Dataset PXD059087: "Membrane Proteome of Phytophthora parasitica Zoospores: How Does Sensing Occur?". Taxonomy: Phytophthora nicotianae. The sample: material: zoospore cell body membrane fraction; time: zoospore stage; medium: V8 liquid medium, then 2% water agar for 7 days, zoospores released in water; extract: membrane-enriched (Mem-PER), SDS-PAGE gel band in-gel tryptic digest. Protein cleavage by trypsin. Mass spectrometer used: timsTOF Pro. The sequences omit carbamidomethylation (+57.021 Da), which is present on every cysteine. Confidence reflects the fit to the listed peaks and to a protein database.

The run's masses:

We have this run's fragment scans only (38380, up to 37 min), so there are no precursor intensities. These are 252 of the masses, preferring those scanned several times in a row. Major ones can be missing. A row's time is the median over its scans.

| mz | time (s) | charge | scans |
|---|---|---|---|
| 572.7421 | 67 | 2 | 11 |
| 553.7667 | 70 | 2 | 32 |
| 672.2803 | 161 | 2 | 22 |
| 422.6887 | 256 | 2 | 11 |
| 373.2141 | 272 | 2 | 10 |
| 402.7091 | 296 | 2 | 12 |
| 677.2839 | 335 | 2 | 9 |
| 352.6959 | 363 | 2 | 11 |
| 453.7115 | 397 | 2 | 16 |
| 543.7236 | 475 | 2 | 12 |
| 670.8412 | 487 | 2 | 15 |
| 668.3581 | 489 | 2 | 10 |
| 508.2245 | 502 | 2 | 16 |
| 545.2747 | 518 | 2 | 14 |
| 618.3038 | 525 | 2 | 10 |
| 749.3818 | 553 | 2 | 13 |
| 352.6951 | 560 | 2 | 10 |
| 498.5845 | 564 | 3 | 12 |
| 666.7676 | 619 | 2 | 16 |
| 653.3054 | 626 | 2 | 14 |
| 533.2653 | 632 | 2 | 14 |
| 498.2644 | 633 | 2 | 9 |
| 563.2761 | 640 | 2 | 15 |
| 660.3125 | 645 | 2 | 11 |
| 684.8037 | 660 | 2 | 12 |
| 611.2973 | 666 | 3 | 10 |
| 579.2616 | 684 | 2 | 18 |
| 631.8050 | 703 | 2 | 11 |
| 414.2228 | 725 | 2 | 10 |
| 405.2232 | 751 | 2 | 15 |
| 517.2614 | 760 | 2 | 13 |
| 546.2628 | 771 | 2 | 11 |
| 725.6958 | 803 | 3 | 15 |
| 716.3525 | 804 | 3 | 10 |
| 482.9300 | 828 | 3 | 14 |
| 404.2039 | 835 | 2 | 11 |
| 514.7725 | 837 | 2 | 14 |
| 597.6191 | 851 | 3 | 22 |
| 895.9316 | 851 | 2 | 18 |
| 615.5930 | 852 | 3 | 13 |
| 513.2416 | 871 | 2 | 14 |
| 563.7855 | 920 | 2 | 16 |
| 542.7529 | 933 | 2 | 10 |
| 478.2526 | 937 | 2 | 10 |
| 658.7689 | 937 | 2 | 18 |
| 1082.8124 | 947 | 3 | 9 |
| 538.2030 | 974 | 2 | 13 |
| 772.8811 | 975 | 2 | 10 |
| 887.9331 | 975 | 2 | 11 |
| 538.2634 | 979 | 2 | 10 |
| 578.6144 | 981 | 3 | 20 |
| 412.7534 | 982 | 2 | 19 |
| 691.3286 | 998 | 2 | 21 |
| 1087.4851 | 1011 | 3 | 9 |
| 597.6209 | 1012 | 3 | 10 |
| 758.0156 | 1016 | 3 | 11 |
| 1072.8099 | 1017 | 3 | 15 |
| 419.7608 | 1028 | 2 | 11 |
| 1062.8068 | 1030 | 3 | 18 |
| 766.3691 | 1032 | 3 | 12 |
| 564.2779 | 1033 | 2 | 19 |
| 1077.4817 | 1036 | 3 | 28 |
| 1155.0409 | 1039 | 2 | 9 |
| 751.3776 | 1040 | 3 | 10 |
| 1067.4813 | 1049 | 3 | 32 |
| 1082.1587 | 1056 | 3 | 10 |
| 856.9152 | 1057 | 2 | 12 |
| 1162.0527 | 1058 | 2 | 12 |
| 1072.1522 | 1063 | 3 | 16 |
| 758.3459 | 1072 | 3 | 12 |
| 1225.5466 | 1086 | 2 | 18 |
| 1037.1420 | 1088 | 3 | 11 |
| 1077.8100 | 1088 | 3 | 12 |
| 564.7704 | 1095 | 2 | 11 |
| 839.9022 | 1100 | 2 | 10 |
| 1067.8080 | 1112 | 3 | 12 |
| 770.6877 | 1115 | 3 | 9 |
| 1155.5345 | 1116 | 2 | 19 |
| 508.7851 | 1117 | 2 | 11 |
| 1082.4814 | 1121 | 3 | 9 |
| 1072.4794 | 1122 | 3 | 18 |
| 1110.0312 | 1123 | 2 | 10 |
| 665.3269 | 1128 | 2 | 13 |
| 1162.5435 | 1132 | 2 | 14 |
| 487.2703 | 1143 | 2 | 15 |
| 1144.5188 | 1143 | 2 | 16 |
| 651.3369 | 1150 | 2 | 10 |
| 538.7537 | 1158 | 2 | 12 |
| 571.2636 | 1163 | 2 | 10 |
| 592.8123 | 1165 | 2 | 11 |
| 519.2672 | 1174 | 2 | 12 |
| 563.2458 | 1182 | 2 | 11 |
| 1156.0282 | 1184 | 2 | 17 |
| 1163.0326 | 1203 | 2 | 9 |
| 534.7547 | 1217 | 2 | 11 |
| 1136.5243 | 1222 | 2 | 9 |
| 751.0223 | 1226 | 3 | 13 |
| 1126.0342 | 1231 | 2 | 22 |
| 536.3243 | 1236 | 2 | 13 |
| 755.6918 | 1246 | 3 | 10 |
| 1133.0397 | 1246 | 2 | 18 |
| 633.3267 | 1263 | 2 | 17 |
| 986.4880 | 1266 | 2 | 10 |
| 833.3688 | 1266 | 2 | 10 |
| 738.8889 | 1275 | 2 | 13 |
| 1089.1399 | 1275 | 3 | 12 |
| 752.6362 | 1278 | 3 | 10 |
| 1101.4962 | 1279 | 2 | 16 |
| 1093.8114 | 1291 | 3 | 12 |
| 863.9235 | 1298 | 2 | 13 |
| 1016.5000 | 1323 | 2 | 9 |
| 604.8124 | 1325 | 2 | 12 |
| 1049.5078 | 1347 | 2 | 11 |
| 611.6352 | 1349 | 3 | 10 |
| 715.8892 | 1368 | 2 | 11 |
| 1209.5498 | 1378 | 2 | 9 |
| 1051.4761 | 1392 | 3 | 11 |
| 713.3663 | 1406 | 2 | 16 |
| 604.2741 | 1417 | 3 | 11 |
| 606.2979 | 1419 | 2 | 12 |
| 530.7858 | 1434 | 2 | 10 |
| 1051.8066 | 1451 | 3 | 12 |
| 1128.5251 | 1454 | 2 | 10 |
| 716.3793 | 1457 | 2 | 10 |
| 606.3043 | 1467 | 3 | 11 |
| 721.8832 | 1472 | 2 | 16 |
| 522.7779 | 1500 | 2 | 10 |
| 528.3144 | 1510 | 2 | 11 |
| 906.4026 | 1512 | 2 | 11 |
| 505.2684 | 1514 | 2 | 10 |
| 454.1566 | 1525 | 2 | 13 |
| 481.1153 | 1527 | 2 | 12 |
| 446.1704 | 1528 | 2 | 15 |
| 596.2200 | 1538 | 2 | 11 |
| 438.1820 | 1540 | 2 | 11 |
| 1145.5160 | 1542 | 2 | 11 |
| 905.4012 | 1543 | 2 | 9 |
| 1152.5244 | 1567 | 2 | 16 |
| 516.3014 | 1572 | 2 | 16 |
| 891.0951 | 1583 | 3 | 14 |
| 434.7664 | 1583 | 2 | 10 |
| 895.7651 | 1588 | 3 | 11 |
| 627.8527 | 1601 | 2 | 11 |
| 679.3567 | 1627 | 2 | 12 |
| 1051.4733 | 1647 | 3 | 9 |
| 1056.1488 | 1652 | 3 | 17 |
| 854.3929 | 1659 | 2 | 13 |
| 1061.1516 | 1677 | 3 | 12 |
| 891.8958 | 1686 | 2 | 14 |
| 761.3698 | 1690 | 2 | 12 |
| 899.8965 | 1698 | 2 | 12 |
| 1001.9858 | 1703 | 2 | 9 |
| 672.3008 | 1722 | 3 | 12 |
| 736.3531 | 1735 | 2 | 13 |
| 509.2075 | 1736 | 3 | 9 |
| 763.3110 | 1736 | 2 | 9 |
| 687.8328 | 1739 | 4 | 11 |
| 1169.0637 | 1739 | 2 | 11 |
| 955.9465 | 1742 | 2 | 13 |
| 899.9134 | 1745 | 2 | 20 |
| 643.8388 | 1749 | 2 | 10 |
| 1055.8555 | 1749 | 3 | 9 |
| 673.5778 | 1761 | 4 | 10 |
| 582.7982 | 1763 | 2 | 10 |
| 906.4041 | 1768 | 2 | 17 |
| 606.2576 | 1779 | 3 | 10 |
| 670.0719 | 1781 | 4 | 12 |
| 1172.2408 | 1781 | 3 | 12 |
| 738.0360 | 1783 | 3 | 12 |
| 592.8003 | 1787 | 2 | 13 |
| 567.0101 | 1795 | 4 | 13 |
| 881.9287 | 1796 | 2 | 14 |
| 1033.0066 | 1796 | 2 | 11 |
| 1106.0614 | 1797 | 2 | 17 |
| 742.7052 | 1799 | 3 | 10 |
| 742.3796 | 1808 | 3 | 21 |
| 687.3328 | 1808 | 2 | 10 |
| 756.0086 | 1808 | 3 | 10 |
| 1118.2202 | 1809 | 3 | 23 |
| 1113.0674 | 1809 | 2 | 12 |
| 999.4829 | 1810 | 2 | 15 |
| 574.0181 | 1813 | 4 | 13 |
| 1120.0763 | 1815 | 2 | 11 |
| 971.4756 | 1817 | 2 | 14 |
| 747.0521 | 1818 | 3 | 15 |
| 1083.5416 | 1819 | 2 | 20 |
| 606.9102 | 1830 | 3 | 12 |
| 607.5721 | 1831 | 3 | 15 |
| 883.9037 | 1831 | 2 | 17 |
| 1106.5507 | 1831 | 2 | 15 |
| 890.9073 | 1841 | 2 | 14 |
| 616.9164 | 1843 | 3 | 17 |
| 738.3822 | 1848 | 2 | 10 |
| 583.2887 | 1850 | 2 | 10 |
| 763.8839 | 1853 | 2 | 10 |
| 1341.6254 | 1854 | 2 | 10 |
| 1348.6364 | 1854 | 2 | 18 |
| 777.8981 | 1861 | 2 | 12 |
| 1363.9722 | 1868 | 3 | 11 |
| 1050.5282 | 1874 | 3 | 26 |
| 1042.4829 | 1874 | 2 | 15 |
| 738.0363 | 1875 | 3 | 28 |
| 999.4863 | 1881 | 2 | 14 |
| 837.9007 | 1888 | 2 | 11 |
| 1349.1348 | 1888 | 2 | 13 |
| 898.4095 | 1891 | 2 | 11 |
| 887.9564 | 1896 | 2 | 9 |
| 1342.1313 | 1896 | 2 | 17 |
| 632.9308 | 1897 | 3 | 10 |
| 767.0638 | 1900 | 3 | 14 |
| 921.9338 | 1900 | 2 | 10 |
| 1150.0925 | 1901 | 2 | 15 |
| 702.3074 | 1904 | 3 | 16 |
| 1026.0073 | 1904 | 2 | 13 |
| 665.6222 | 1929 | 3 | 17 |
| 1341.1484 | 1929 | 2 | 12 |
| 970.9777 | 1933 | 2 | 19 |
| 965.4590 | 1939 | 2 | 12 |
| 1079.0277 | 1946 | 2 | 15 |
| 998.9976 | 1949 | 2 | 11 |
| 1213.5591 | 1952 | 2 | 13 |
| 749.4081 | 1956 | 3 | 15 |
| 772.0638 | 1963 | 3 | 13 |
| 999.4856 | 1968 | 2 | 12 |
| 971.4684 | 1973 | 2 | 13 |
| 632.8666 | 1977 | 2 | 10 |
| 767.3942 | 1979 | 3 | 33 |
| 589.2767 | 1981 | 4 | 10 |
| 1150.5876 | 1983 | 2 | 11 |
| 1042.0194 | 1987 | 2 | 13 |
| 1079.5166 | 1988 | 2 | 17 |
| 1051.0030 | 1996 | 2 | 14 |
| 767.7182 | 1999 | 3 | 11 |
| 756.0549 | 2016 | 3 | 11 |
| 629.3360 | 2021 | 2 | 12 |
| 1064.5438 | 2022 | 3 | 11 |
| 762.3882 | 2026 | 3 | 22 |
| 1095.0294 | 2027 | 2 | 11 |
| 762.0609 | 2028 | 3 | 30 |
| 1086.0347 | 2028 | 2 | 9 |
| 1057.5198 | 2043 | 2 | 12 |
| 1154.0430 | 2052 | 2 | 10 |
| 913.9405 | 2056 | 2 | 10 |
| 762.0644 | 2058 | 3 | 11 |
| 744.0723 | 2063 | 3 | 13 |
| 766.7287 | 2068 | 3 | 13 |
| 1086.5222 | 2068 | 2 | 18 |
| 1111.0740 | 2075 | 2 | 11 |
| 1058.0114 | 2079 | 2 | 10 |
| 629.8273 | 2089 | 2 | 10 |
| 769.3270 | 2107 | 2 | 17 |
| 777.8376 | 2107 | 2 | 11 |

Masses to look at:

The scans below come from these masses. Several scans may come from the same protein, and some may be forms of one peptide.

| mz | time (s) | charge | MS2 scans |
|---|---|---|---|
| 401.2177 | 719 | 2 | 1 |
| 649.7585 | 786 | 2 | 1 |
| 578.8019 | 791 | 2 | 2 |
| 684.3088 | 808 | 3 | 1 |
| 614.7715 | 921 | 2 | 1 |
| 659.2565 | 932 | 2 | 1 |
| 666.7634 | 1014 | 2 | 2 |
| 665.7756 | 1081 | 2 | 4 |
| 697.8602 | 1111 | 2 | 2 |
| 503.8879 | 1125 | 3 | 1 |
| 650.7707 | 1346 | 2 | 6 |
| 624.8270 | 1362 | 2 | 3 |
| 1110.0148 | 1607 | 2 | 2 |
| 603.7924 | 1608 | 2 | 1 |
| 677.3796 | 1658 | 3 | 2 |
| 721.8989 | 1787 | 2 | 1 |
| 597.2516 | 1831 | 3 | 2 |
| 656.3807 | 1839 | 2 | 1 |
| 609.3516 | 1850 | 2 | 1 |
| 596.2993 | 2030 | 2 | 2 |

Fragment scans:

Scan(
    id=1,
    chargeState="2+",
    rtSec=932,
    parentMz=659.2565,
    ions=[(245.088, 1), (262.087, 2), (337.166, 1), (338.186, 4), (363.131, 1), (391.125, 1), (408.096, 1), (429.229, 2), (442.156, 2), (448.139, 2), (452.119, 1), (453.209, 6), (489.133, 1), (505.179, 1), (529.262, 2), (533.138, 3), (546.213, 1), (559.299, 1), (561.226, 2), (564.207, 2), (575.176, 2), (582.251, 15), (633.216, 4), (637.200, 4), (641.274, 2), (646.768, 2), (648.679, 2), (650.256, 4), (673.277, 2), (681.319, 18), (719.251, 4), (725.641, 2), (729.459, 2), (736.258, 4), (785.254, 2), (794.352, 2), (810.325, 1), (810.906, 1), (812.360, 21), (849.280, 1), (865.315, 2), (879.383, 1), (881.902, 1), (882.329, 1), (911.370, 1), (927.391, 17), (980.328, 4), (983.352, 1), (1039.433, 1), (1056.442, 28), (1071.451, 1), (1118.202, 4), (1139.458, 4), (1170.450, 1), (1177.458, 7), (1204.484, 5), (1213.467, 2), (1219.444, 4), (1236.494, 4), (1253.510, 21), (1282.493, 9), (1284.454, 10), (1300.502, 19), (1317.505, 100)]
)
Peptide call: NM[+15.9949]Q[+0.9840]DMVEDYR
Confidence in the match: 98%
Lower-ranked matches: none
Peak assignments: prec (1317.505), y8 (1056.442), y6 (812.360), y5 (681.319), y7 (927.391), y4 (582.251), y3 (453.209), y2 (338.186), prec-18(2+) (650.256), b8 (980.328), b5 (637.200), b6 (736.258), b6-17 (719.251), b4-64 (442.156), b2 (262.087), b7 (865.315), y6-18 (794.352), a3 (363.131), b3 (391.125), b4-17 (489.133)

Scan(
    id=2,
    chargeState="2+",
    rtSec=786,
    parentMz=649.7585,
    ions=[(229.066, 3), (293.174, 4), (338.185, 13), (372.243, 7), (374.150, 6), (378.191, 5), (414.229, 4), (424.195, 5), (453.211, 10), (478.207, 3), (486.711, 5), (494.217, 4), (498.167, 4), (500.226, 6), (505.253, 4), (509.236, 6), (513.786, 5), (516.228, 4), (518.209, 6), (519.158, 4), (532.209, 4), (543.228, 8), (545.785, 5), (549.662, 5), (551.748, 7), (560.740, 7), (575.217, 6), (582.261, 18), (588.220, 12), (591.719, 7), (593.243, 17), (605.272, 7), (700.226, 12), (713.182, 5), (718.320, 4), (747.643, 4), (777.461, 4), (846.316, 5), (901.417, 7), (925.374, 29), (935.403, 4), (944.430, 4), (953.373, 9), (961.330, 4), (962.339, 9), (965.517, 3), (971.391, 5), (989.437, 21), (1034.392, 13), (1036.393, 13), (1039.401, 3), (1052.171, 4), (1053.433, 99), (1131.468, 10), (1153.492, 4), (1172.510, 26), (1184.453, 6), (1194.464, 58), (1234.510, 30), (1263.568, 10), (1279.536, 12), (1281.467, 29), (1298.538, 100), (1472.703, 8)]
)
Compared with scan 1, this peptide measures about 19.00 Da lighter. Shared peaks include that scan's y2, y3 and y4. Shifted by that mass: that scan's b7 to 846.316, b8 to 961.330.
Peptide call: NMQD[-18.0106]M[+15.9949]VEDYR
Confidence in the match: 85%
Lower-ranked matches: none
Peak assignments: y8 (1053.433), y7 (925.374), y8-64 (989.437), y4 (582.261), y2 (338.185), y8-17 (1036.393), y3 (453.211), y8-18(2+) (518.209), b3 (374.150), b7 (846.316), b8 (961.330), b2-17 (229.066)

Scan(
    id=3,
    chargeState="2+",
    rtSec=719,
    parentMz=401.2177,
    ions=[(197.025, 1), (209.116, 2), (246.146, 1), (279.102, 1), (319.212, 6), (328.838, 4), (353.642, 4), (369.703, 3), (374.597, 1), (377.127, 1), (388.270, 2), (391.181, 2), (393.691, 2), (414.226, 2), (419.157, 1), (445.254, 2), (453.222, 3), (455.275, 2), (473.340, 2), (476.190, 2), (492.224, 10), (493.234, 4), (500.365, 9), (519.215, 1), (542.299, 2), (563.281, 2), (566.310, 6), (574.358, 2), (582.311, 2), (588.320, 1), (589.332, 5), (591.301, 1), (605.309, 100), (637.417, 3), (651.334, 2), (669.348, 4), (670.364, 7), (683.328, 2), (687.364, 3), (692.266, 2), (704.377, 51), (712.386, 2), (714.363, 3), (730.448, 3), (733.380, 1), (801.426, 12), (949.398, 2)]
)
Peptide call: unidentified

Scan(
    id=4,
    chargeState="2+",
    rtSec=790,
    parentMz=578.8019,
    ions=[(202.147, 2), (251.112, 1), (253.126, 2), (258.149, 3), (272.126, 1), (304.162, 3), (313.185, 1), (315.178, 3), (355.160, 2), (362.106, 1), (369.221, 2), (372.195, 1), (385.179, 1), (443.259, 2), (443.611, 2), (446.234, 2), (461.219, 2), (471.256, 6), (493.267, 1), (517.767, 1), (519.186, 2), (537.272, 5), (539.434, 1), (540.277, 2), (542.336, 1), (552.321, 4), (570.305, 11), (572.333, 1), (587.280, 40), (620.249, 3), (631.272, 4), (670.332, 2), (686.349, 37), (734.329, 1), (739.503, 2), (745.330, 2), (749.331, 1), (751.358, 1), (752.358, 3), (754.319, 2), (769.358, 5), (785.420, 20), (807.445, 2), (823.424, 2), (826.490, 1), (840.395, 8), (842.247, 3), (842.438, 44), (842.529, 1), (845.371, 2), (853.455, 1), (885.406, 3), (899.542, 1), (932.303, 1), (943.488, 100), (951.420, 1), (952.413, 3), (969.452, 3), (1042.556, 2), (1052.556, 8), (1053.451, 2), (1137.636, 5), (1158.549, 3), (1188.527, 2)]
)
Peptide call: NVTGVVPADER
Confidence in the match: 99%
Lower-ranked matches: none
From: V-type proton ATPase subunit a (AM588_10008966, W2HWQ2)
Peak assignments: y9 (943.488), y8 (842.438), y5 (587.280), y6 (686.349), y7 (785.420), b5 (471.256), b6-18 (552.321), y2 (304.162), b4-17 (355.160), y10 (1042.556)

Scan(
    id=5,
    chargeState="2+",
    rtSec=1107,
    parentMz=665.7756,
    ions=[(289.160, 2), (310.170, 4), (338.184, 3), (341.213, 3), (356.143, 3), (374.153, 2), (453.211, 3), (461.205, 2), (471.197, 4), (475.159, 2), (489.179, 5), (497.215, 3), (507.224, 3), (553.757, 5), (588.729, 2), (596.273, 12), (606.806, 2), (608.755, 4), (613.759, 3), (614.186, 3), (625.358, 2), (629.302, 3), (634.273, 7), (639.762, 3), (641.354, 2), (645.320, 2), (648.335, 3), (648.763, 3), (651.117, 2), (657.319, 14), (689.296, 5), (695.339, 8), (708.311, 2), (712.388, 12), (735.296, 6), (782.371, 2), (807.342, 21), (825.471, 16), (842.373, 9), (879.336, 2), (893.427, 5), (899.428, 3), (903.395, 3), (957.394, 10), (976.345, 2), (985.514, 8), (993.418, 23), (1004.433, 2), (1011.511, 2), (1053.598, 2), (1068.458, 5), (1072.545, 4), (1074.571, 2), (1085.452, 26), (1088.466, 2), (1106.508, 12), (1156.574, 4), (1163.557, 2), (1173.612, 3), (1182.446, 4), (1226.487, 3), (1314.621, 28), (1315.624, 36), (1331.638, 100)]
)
Against scan 2, this peptide measures about 32.03 Da heavier. Recurring here: scan 2's b3, y2 and y3. Moved by the same mass: that scan's y7 to 957.394, y8 to 1085.452.
Peptide call: NMQDM[+15.9949]VE[+14.0157]DYR
Confidence in the match: 85%
Lower-ranked matches: none
Peak assignments: y8 (1085.452), y4 (596.273), y7 (957.394), y6 (842.373), y5 (695.339), b4 (489.179), y9(2+) (608.755), y3 (453.211), y2 (338.184), b3-18 (356.143), b3 (374.153), b8-17 (976.345)

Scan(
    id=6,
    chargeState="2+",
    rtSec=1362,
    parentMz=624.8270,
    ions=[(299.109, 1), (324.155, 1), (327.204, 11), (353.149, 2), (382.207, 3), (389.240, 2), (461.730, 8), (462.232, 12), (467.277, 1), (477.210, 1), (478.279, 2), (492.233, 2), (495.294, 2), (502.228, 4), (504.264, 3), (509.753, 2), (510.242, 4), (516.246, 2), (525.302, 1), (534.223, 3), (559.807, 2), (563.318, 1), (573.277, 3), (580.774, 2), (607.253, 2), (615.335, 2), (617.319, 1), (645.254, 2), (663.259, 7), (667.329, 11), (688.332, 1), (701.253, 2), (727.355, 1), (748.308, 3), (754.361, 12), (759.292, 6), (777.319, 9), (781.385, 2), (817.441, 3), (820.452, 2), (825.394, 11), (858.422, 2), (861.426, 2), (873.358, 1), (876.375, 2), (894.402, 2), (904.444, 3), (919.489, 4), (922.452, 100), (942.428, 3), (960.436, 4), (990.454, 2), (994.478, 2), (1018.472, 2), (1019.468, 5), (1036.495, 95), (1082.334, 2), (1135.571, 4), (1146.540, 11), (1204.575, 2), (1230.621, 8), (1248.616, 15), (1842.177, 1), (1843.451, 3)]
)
Peptide call: LVNPASYDEIK
Confidence in the match: 99%
Lower-ranked matches: none
From: glyceraldehyde-3-phosphate dehydrogenase (phosphorylating) (AM587_10015140, A0A0W8BFY8)
Peak assignments: y8 (922.452), y9 (1036.495), y6 (754.361), b3 (327.204), y5 (667.329), y7 (825.394), y8(2+) (461.730), internal-PASYDE (663.259), y9-17 (1019.468), y10 (1135.571), y9-17(2+) (510.242), internal-PASYD (534.223), y4 (504.264), y8-18 (904.444), internal-VNPA (382.207), y3 (389.240), b5 (495.294)

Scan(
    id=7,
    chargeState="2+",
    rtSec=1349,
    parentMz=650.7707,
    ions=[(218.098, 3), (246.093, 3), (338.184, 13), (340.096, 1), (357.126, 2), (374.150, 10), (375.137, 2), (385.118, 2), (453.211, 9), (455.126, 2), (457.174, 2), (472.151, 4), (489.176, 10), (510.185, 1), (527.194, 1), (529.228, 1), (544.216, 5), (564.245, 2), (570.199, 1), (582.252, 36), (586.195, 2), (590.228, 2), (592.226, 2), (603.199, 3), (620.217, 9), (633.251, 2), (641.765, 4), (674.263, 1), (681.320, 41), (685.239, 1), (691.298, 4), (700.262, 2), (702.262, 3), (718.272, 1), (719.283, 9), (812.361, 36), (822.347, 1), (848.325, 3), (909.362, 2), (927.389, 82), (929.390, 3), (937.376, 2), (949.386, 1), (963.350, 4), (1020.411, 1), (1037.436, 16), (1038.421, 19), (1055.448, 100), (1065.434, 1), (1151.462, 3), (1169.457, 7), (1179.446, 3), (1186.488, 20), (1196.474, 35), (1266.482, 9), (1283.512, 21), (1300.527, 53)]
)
Compared with scan 2, the neutral mass is about 2.02 Da heavier. Recurring here: that scan's b3, y2, y3 and y4. Moved by the same mass: that scan's b7 to 848.325, b8 to 963.350, y7 to 927.389, y8 to 1055.448.
Peptide call: NMQDMVEDYR
Confidence in the match: 99%
Lower-ranked matches: none
Peak assignments: y8 (1055.448), y7 (927.389), prec (1300.527), y5 (681.320), y6 (812.361), y4 (582.252), y9 (1186.488), y8-17 (1038.421), y8-18 (1037.436), y2 (338.184), b4 (489.176), b3 (374.150), b5 (620.217), y3 (453.211), b6 (719.283), y9-17 (1169.457), prec-18(2+) (641.765), b4-17 (472.151), b8 (963.350), b6-17 (702.262), b2 (246.093), a2 (218.098), b7 (848.325), y4-18 (564.245), b3-17 (357.126), a5 (592.226)

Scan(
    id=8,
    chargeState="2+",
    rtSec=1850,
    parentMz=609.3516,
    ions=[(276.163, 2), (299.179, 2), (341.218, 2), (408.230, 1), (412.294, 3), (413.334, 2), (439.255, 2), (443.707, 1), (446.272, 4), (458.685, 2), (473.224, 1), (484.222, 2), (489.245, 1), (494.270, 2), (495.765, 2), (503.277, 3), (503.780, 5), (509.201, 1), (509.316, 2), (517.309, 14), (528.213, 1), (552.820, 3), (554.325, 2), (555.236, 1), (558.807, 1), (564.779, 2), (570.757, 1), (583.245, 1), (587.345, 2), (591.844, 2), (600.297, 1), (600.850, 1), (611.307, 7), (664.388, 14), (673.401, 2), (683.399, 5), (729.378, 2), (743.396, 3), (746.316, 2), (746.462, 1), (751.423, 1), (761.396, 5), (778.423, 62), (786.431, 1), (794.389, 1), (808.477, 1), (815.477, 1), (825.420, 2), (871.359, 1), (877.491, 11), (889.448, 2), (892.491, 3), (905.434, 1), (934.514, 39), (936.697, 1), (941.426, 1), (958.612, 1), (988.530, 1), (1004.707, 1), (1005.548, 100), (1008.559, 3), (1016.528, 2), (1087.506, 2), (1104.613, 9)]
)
Peptide call: LVAGVNFAGLTR
Confidence in the match: 99%
Lower-ranked matches: none
From: Serine aminopeptidase S33 domain-containing protein (L915_10769, W2GPK0)
Peak assignments: y10 (1005.548), y7 (778.423), y9 (934.514), y6 (664.388), y5 (517.309), y8 (877.491), y11 (1104.613), b7-18 (683.399), y7-17 (761.396), y4 (446.272), y10(2+) (503.277), y11(2+) (552.820), b6 (554.325), y8(2+) (439.255), y10-18(2+) (494.270), y2 (276.163), b4 (341.218), y10-17 (988.530), prec-17(2+) (600.850)

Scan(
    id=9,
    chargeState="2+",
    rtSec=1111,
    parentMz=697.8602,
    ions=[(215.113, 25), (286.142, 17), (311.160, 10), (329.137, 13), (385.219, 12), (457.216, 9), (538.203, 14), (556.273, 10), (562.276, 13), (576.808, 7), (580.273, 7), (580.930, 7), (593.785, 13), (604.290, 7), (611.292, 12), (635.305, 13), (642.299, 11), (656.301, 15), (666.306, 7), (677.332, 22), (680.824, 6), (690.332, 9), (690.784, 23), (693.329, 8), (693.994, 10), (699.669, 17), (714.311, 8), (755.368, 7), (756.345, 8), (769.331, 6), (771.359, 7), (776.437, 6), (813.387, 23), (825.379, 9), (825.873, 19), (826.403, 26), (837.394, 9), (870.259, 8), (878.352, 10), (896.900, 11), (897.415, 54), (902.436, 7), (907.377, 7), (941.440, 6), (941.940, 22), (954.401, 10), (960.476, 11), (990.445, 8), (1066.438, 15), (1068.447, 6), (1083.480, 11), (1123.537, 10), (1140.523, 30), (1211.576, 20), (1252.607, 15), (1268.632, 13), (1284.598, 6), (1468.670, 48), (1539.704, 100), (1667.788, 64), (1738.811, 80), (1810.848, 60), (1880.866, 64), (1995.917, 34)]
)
Peptide call: unidentified

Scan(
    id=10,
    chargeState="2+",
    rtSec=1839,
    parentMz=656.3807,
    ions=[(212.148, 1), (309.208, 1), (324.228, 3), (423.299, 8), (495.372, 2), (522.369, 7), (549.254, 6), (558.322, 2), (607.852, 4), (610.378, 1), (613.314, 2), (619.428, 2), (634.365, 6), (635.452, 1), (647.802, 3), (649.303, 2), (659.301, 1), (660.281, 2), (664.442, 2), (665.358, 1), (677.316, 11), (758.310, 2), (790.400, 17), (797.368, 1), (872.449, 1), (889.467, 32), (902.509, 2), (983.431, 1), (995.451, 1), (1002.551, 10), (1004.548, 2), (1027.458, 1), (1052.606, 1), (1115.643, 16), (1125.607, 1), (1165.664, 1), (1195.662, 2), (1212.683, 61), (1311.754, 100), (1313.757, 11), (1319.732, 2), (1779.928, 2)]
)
Peptide call: VPLLVLQGTEDK
Confidence in the match: 99%
Lower-ranked matches: none
From: Serine aminopeptidase S33 domain-containing protein (L915_10769, W2GPK0)
Peak assignments: prec (1311.754), y11 (1212.683), y8 (889.467), y7 (790.400), y10 (1115.643), y6 (677.316), y9 (1002.551), b4 (423.299), b5 (522.369), y5 (549.254), internal-PLL (324.228), y6-17 (660.281), y10(2+) (558.322), y11-17 (1195.662), internal-PLLVLQ (664.442), b6 (635.452), b11 (1165.664), y8-17 (872.449), y6-18 (659.301)

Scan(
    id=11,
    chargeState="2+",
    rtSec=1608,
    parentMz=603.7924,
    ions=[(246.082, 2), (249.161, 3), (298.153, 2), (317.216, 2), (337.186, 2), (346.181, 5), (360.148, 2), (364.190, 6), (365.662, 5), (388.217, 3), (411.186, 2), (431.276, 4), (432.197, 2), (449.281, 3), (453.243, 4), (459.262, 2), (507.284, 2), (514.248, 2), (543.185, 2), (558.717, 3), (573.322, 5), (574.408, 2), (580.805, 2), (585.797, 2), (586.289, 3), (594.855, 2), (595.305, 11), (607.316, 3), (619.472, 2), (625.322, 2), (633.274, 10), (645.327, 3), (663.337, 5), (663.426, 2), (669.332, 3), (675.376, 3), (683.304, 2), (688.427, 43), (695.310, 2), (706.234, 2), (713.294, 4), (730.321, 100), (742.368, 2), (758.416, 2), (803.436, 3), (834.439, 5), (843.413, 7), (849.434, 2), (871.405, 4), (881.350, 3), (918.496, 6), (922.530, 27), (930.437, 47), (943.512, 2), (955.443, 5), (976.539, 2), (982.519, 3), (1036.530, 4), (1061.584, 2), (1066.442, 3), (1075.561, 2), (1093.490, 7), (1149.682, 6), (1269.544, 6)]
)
Peptide call: LYSLPPMDDR
Confidence in the match: 99%
Lower-ranked matches: none
From: V-type proton ATPase subunit a (AM588_10008966, W2HWQ2)
Peak assignments: y6 (730.321), y8 (930.437), y5 (633.274), y7 (843.413), y9 (1093.490), b3 (364.190), b3-18 (346.181), y6(2+) (365.662), y6-17 (713.294), a2 (249.161), b4-18 (459.262)

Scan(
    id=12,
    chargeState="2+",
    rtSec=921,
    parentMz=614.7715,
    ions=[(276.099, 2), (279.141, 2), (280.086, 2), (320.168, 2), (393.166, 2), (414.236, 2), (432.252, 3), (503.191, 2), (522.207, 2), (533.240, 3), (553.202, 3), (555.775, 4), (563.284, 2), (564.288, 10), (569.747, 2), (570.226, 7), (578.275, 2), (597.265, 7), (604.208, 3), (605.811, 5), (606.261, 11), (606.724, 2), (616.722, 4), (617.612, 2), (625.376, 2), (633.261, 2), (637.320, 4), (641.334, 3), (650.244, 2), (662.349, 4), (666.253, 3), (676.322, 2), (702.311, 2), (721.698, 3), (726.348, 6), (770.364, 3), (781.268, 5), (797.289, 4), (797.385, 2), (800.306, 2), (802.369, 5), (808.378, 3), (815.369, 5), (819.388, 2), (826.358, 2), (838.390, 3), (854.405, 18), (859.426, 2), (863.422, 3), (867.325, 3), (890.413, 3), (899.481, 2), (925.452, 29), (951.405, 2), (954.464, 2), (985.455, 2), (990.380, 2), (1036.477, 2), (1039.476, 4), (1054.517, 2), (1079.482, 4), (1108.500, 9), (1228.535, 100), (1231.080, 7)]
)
Peptide call: CE[+14.0157]AQYMIDGK
Confidence in the match: 75%
Lower-ranked matches: none
From: V-type proton ATPase subunit a (AM588_10008966, W2HWQ2), if the peptide is right
Peak assignments: prec (1228.535), y7 (854.405), prec-17(2+) (606.261), y6 (726.348), b6 (797.289), b5 (666.253), y5 (563.284), b4 (503.191), y4-18 (414.236), a2 (276.099)

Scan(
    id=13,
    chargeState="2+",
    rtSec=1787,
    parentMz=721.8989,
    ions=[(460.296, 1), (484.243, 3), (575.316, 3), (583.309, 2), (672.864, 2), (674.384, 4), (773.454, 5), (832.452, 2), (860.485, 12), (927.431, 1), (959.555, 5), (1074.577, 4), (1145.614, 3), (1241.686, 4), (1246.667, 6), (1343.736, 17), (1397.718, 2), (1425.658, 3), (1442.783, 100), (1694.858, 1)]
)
Peptide call: VPTADVSVVDLTAR
Confidence in the match: 99%
Lower-ranked matches: none
From: glyceraldehyde-3-phosphate dehydrogenase (phosphorylating) (AM587_10015140, A0A0W8BFY8)
Peak assignments: prec (1442.783), y8 (860.485), y12 (1246.667), y9 (959.555), y7 (773.454), y6 (674.384), y10 (1074.577), b5 (484.243), y5 (575.316), y11 (1145.614), b6 (583.309)

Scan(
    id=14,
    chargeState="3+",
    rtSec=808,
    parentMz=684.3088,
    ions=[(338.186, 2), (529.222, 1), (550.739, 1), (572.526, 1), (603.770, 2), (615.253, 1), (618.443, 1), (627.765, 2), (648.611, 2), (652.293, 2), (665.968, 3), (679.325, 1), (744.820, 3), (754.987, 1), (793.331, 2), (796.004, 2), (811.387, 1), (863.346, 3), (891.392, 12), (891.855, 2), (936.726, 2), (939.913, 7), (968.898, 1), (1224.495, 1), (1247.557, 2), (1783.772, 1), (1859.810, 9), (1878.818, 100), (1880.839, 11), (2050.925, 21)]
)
Peptide call: TAPPVSHHVDFDDEAEER
Confidence in the match: 90%
Lower-ranked matches: none
From: V-type proton ATPase subunit a (AM588_10008966, W2HWQ2)
Peak assignments: y16 (1878.818), y15(2+) (891.392), y16(2+) (939.913), y7 (863.346), y13(2+) (793.331), y10 (1224.495)

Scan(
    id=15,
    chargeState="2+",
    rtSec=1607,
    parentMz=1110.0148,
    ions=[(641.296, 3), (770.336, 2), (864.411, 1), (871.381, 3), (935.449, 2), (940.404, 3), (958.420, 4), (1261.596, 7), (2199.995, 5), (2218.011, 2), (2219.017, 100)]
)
Peptide call: SGYSFVETSPGTAAGEESSSLR
Confidence in the match: 90%
Lower-ranked matches: none
From: V-type proton ATPase subunit a (AM588_10008966, W2HWQ2)
Peak assignments: prec (2219.017), y13 (1261.596), b9 (958.420), b8 (871.381), b6 (641.296), b9-18 (940.404), b7 (770.336), y9 (935.449), y8 (864.411)

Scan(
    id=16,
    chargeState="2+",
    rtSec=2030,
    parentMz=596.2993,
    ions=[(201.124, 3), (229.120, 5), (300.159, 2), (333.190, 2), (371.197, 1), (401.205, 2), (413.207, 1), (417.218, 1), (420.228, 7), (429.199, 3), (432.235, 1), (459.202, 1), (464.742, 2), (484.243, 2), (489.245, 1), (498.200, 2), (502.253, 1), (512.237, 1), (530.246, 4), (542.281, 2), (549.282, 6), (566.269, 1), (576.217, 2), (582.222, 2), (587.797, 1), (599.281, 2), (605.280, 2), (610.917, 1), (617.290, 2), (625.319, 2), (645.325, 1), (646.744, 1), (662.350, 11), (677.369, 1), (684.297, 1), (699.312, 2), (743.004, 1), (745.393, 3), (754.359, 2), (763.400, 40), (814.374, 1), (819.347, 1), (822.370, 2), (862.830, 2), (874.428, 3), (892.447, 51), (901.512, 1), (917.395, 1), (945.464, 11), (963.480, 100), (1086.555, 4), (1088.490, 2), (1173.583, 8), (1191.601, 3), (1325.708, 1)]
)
Peptide call: DLAETLESWK
Confidence in the match: 99%
Lower-ranked matches: none
From: V-type proton ATPase subunit a (AM588_10008966, W2HWQ2)
Peak assignments: y8 (963.480), y7 (892.447), y6 (763.400), y5 (662.350), y8-18 (945.464), y3 (420.228), b2 (229.120), b5 (530.246), y7-18 (874.428), b4 (429.199), y6-18 (745.393), a2 (201.124), b3 (300.159), b7-18 (754.359), b6-18 (625.319), y2 (333.190), a4 (401.205), y5-17 (645.325), a5 (502.253), b5-18 (512.237)

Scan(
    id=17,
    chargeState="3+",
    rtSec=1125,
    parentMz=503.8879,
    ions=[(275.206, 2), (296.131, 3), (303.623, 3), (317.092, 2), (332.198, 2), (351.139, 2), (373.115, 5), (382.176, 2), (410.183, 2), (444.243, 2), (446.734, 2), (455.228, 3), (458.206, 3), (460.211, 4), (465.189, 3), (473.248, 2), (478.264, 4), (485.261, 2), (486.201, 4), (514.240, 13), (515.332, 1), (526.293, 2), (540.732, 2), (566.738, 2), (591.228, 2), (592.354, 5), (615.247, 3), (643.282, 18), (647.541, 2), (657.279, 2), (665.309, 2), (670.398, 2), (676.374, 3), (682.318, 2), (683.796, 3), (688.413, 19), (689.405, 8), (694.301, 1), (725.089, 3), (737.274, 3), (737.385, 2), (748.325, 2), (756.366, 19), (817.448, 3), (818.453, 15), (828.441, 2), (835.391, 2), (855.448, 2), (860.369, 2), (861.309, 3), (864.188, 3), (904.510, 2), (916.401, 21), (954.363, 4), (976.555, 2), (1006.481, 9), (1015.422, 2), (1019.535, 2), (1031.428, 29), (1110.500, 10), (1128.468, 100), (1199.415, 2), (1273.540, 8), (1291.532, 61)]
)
Peptide call: FAYPDCLESHDR
Confidence in the match: 99%
Lower-ranked matches: none
From: V-type proton ATPase subunit a (AM588_10008966, W2HWQ2)
Peak assignments: y9 (1128.468), y10 (1291.532), y8 (1031.428), y7 (916.401), y6 (756.366), y5 (643.282), y4 (514.240), y10-18 (1273.540), internal-PDCL (486.201), internal-PDCLE (615.247), b3 (382.176), y3-17 (410.183)

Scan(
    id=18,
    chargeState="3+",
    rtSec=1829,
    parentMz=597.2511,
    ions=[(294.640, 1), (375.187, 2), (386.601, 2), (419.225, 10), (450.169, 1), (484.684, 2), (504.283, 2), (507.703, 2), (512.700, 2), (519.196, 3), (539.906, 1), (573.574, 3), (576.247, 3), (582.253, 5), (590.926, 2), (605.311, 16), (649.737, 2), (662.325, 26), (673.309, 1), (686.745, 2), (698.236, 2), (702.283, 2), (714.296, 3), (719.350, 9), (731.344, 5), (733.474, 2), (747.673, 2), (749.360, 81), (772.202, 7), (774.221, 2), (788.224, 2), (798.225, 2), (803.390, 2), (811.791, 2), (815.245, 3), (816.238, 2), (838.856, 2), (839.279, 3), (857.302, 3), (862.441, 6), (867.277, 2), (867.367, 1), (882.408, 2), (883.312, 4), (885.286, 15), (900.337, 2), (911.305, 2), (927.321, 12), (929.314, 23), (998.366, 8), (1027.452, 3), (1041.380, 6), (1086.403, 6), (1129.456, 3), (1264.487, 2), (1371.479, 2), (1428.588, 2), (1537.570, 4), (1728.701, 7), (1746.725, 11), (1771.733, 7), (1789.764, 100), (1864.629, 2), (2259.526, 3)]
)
Peptide call: unidentified

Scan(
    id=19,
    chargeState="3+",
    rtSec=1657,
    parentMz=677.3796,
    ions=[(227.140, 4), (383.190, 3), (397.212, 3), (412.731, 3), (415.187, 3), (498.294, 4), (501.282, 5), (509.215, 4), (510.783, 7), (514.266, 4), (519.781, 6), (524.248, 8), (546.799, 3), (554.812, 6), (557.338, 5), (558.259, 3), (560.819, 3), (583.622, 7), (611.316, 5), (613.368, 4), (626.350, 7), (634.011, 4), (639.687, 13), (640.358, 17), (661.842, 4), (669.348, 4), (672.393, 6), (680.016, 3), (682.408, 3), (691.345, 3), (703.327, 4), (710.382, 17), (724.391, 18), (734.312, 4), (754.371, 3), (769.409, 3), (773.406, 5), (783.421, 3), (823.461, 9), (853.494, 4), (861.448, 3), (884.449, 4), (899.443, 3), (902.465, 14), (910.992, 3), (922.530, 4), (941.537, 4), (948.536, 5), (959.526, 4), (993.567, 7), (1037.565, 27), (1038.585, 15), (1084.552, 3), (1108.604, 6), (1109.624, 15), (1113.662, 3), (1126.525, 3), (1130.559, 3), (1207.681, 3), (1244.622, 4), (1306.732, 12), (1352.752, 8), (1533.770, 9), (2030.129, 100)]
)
Peptide call: IPADVEVVVAPSQVHAATVK
Confidence in the match: 90%
Lower-ranked matches: none
From: glyceraldehyde-3-phosphate dehydrogenase (phosphorylating) (AM587_10015140, A0A0W8BFY8)
Peak assignments: prec (2030.129), y10 (1037.565), b7 (724.391), y19(3+) (639.687), b8 (823.461), b10 (993.567), y10-17(2+) (510.783), y11 (1108.604), y11(2+) (554.812), y8 (853.494), b9 (922.530), internal-ADVE (415.187), b4 (397.212), y12 (1207.681)

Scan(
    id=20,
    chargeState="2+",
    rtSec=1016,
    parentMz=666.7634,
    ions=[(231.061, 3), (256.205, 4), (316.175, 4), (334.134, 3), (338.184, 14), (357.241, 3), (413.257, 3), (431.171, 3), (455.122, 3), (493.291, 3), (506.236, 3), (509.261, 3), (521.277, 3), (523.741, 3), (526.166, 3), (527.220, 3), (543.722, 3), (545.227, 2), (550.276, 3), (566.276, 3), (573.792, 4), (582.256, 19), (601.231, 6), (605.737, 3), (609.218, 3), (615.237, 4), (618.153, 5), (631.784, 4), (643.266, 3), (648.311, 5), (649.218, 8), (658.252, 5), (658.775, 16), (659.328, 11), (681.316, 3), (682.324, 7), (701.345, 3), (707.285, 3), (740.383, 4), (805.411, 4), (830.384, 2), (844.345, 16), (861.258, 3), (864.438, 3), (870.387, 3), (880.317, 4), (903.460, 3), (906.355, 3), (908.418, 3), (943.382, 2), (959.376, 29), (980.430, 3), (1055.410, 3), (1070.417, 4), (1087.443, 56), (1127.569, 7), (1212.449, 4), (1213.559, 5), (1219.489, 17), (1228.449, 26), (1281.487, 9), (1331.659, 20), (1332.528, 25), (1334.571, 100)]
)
Against scan 7, the neutral mass is about 31.99 Da heavier. Recurring here: that scan's y2, y4 and y5. Shifted by that mass: that scan's b7 to 880.317, y6 to 844.345, y7 to 959.376, y8 to 1087.443.
Peptide call: NMQDM[+31.9898]VEDYR
Confidence in the match: 90%
Lower-ranked matches: none
Peak assignments: y8 (1087.443), y7 (959.376), y4 (582.256), y6 (844.345), y2 (338.184), y9-17(2+) (601.231), prec-17(2+) (658.252), b7 (880.317), y8-17 (1070.417), y5 (681.316)

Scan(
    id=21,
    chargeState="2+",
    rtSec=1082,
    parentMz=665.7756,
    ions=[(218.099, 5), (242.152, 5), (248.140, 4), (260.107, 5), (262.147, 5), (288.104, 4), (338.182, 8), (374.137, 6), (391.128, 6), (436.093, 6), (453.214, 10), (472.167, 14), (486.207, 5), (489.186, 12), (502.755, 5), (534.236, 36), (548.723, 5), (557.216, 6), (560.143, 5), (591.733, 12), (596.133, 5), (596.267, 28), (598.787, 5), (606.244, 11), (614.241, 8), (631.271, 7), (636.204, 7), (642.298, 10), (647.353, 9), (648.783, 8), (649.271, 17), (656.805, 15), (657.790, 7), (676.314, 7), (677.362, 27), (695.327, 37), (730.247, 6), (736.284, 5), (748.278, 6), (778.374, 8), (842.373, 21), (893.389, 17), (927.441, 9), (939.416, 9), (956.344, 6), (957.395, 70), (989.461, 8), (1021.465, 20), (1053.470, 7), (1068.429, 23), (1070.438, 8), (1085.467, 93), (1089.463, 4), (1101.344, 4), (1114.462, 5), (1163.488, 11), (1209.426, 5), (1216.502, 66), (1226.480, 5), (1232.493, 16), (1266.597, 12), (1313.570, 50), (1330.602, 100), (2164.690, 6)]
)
Same precursor as scan 5 and at about the same time. Recurring here: that scan's y2, y3, y4, y5, y6, y7 and y8.
Peptide call: NMQDM[+15.9949]VE[+14.0157]DYR
Confidence in the match: 80%
Lower-ranked matches: NMQDM[+15.9949]VED[+14.0157]YR (5%)
The fragments leave the site open.
Peak assignments for the first candidate: y8 (1085.467), y7 (957.395), y9 (1216.502), y5 (695.327), y8-18(2+) (534.236), y4 (596.267), y8-17 (1068.429), y6 (842.373), y3 (453.214), y2 (338.182), y6-64 (778.374), b5 (636.204), internal-QDM[+15.9949] (391.128), internal-MQ (260.107), a2 (218.099)

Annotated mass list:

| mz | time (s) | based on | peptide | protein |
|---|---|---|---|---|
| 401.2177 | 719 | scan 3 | not assigned | - |
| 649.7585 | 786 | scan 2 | NMQD[-18.0106]M[+15.9949]VEDYR | - |
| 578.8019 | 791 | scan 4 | NVTGVVPADER | V-type proton ATPase subunit a (W2HWQ2) |
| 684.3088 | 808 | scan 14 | TAPPVSHHVDFDDEAEER | V-type proton ATPase subunit a (W2HWQ2) |
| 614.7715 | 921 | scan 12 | CE[+14.0157]AQYMIDGK (uncertain) | V-type proton ATPase subunit a (W2HWQ2), if the peptide is right |
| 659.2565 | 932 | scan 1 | NM[+15.9949]Q[+0.9840]DMVEDYR | - |
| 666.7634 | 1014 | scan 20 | NMQDM[+31.9898]VEDYR | - |
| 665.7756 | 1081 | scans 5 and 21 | NMQDM[+15.9949]VE[+14.0157]DYR | - |
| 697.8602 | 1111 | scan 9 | not assigned | - |
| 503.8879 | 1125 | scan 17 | FAYPDCLESHDR | V-type proton ATPase subunit a (W2HWQ2) |
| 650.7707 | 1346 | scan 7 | NMQDMVEDYR | - |
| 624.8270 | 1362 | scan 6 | LVNPASYDEIK | glyceraldehyde-3-phosphate dehydrogenase (phosphorylating) (A0A0W8BFY8) |
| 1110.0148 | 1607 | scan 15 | SGYSFVETSPGTAAGEESSSLR | V-type proton ATPase subunit a (W2HWQ2) |
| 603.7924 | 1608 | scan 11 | LYSLPPMDDR | V-type proton ATPase subunit a (W2HWQ2) |
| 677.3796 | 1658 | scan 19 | IPADVEVVVAPSQVHAATVK | glyceraldehyde-3-phosphate dehydrogenase (phosphorylating) (A0A0W8BFY8) |
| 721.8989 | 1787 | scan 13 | VPTADVSVVDLTAR | glyceraldehyde-3-phosphate dehydrogenase (phosphorylating) (A0A0W8BFY8) |
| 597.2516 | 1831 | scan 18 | not assigned | - |
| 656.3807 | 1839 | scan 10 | VPLLVLQGTEDK | Serine aminopeptidase S33 domain-containing protein (W2GPK0) |
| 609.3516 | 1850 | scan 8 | LVAGVNFAGLTR | Serine aminopeptidase S33 domain-containing protein (W2GPK0) |
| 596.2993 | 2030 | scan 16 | DLAETLESWK | V-type proton ATPase subunit a (W2HWQ2) |

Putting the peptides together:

- Scans 4, 11, 14, 15, 16 and 17: 6 peptides of V-type proton ATPase subunit a (AM588_10008966, W2HWQ2). These scans cover residues 170-191, 194-204, 268-277, 311-320, 506-517 and 710-727 of its 869 residues. Scan 12 may belong here too.
- Scans 6, 13 and 19: 3 peptides of glyceraldehyde-3-phosphate dehydrogenase (phosphorylating) (AM587_10015140, A0A0W8BFY8). These scans cover residues 48-67 and 502-526 of its 602 residues.
- Scans 8 and 10: 2 peptides of Serine aminopeptidase S33 domain-containing protein (L915_10769, W2GPK0). These scans cover residues 191-202 and 252-263 of its 327 residues.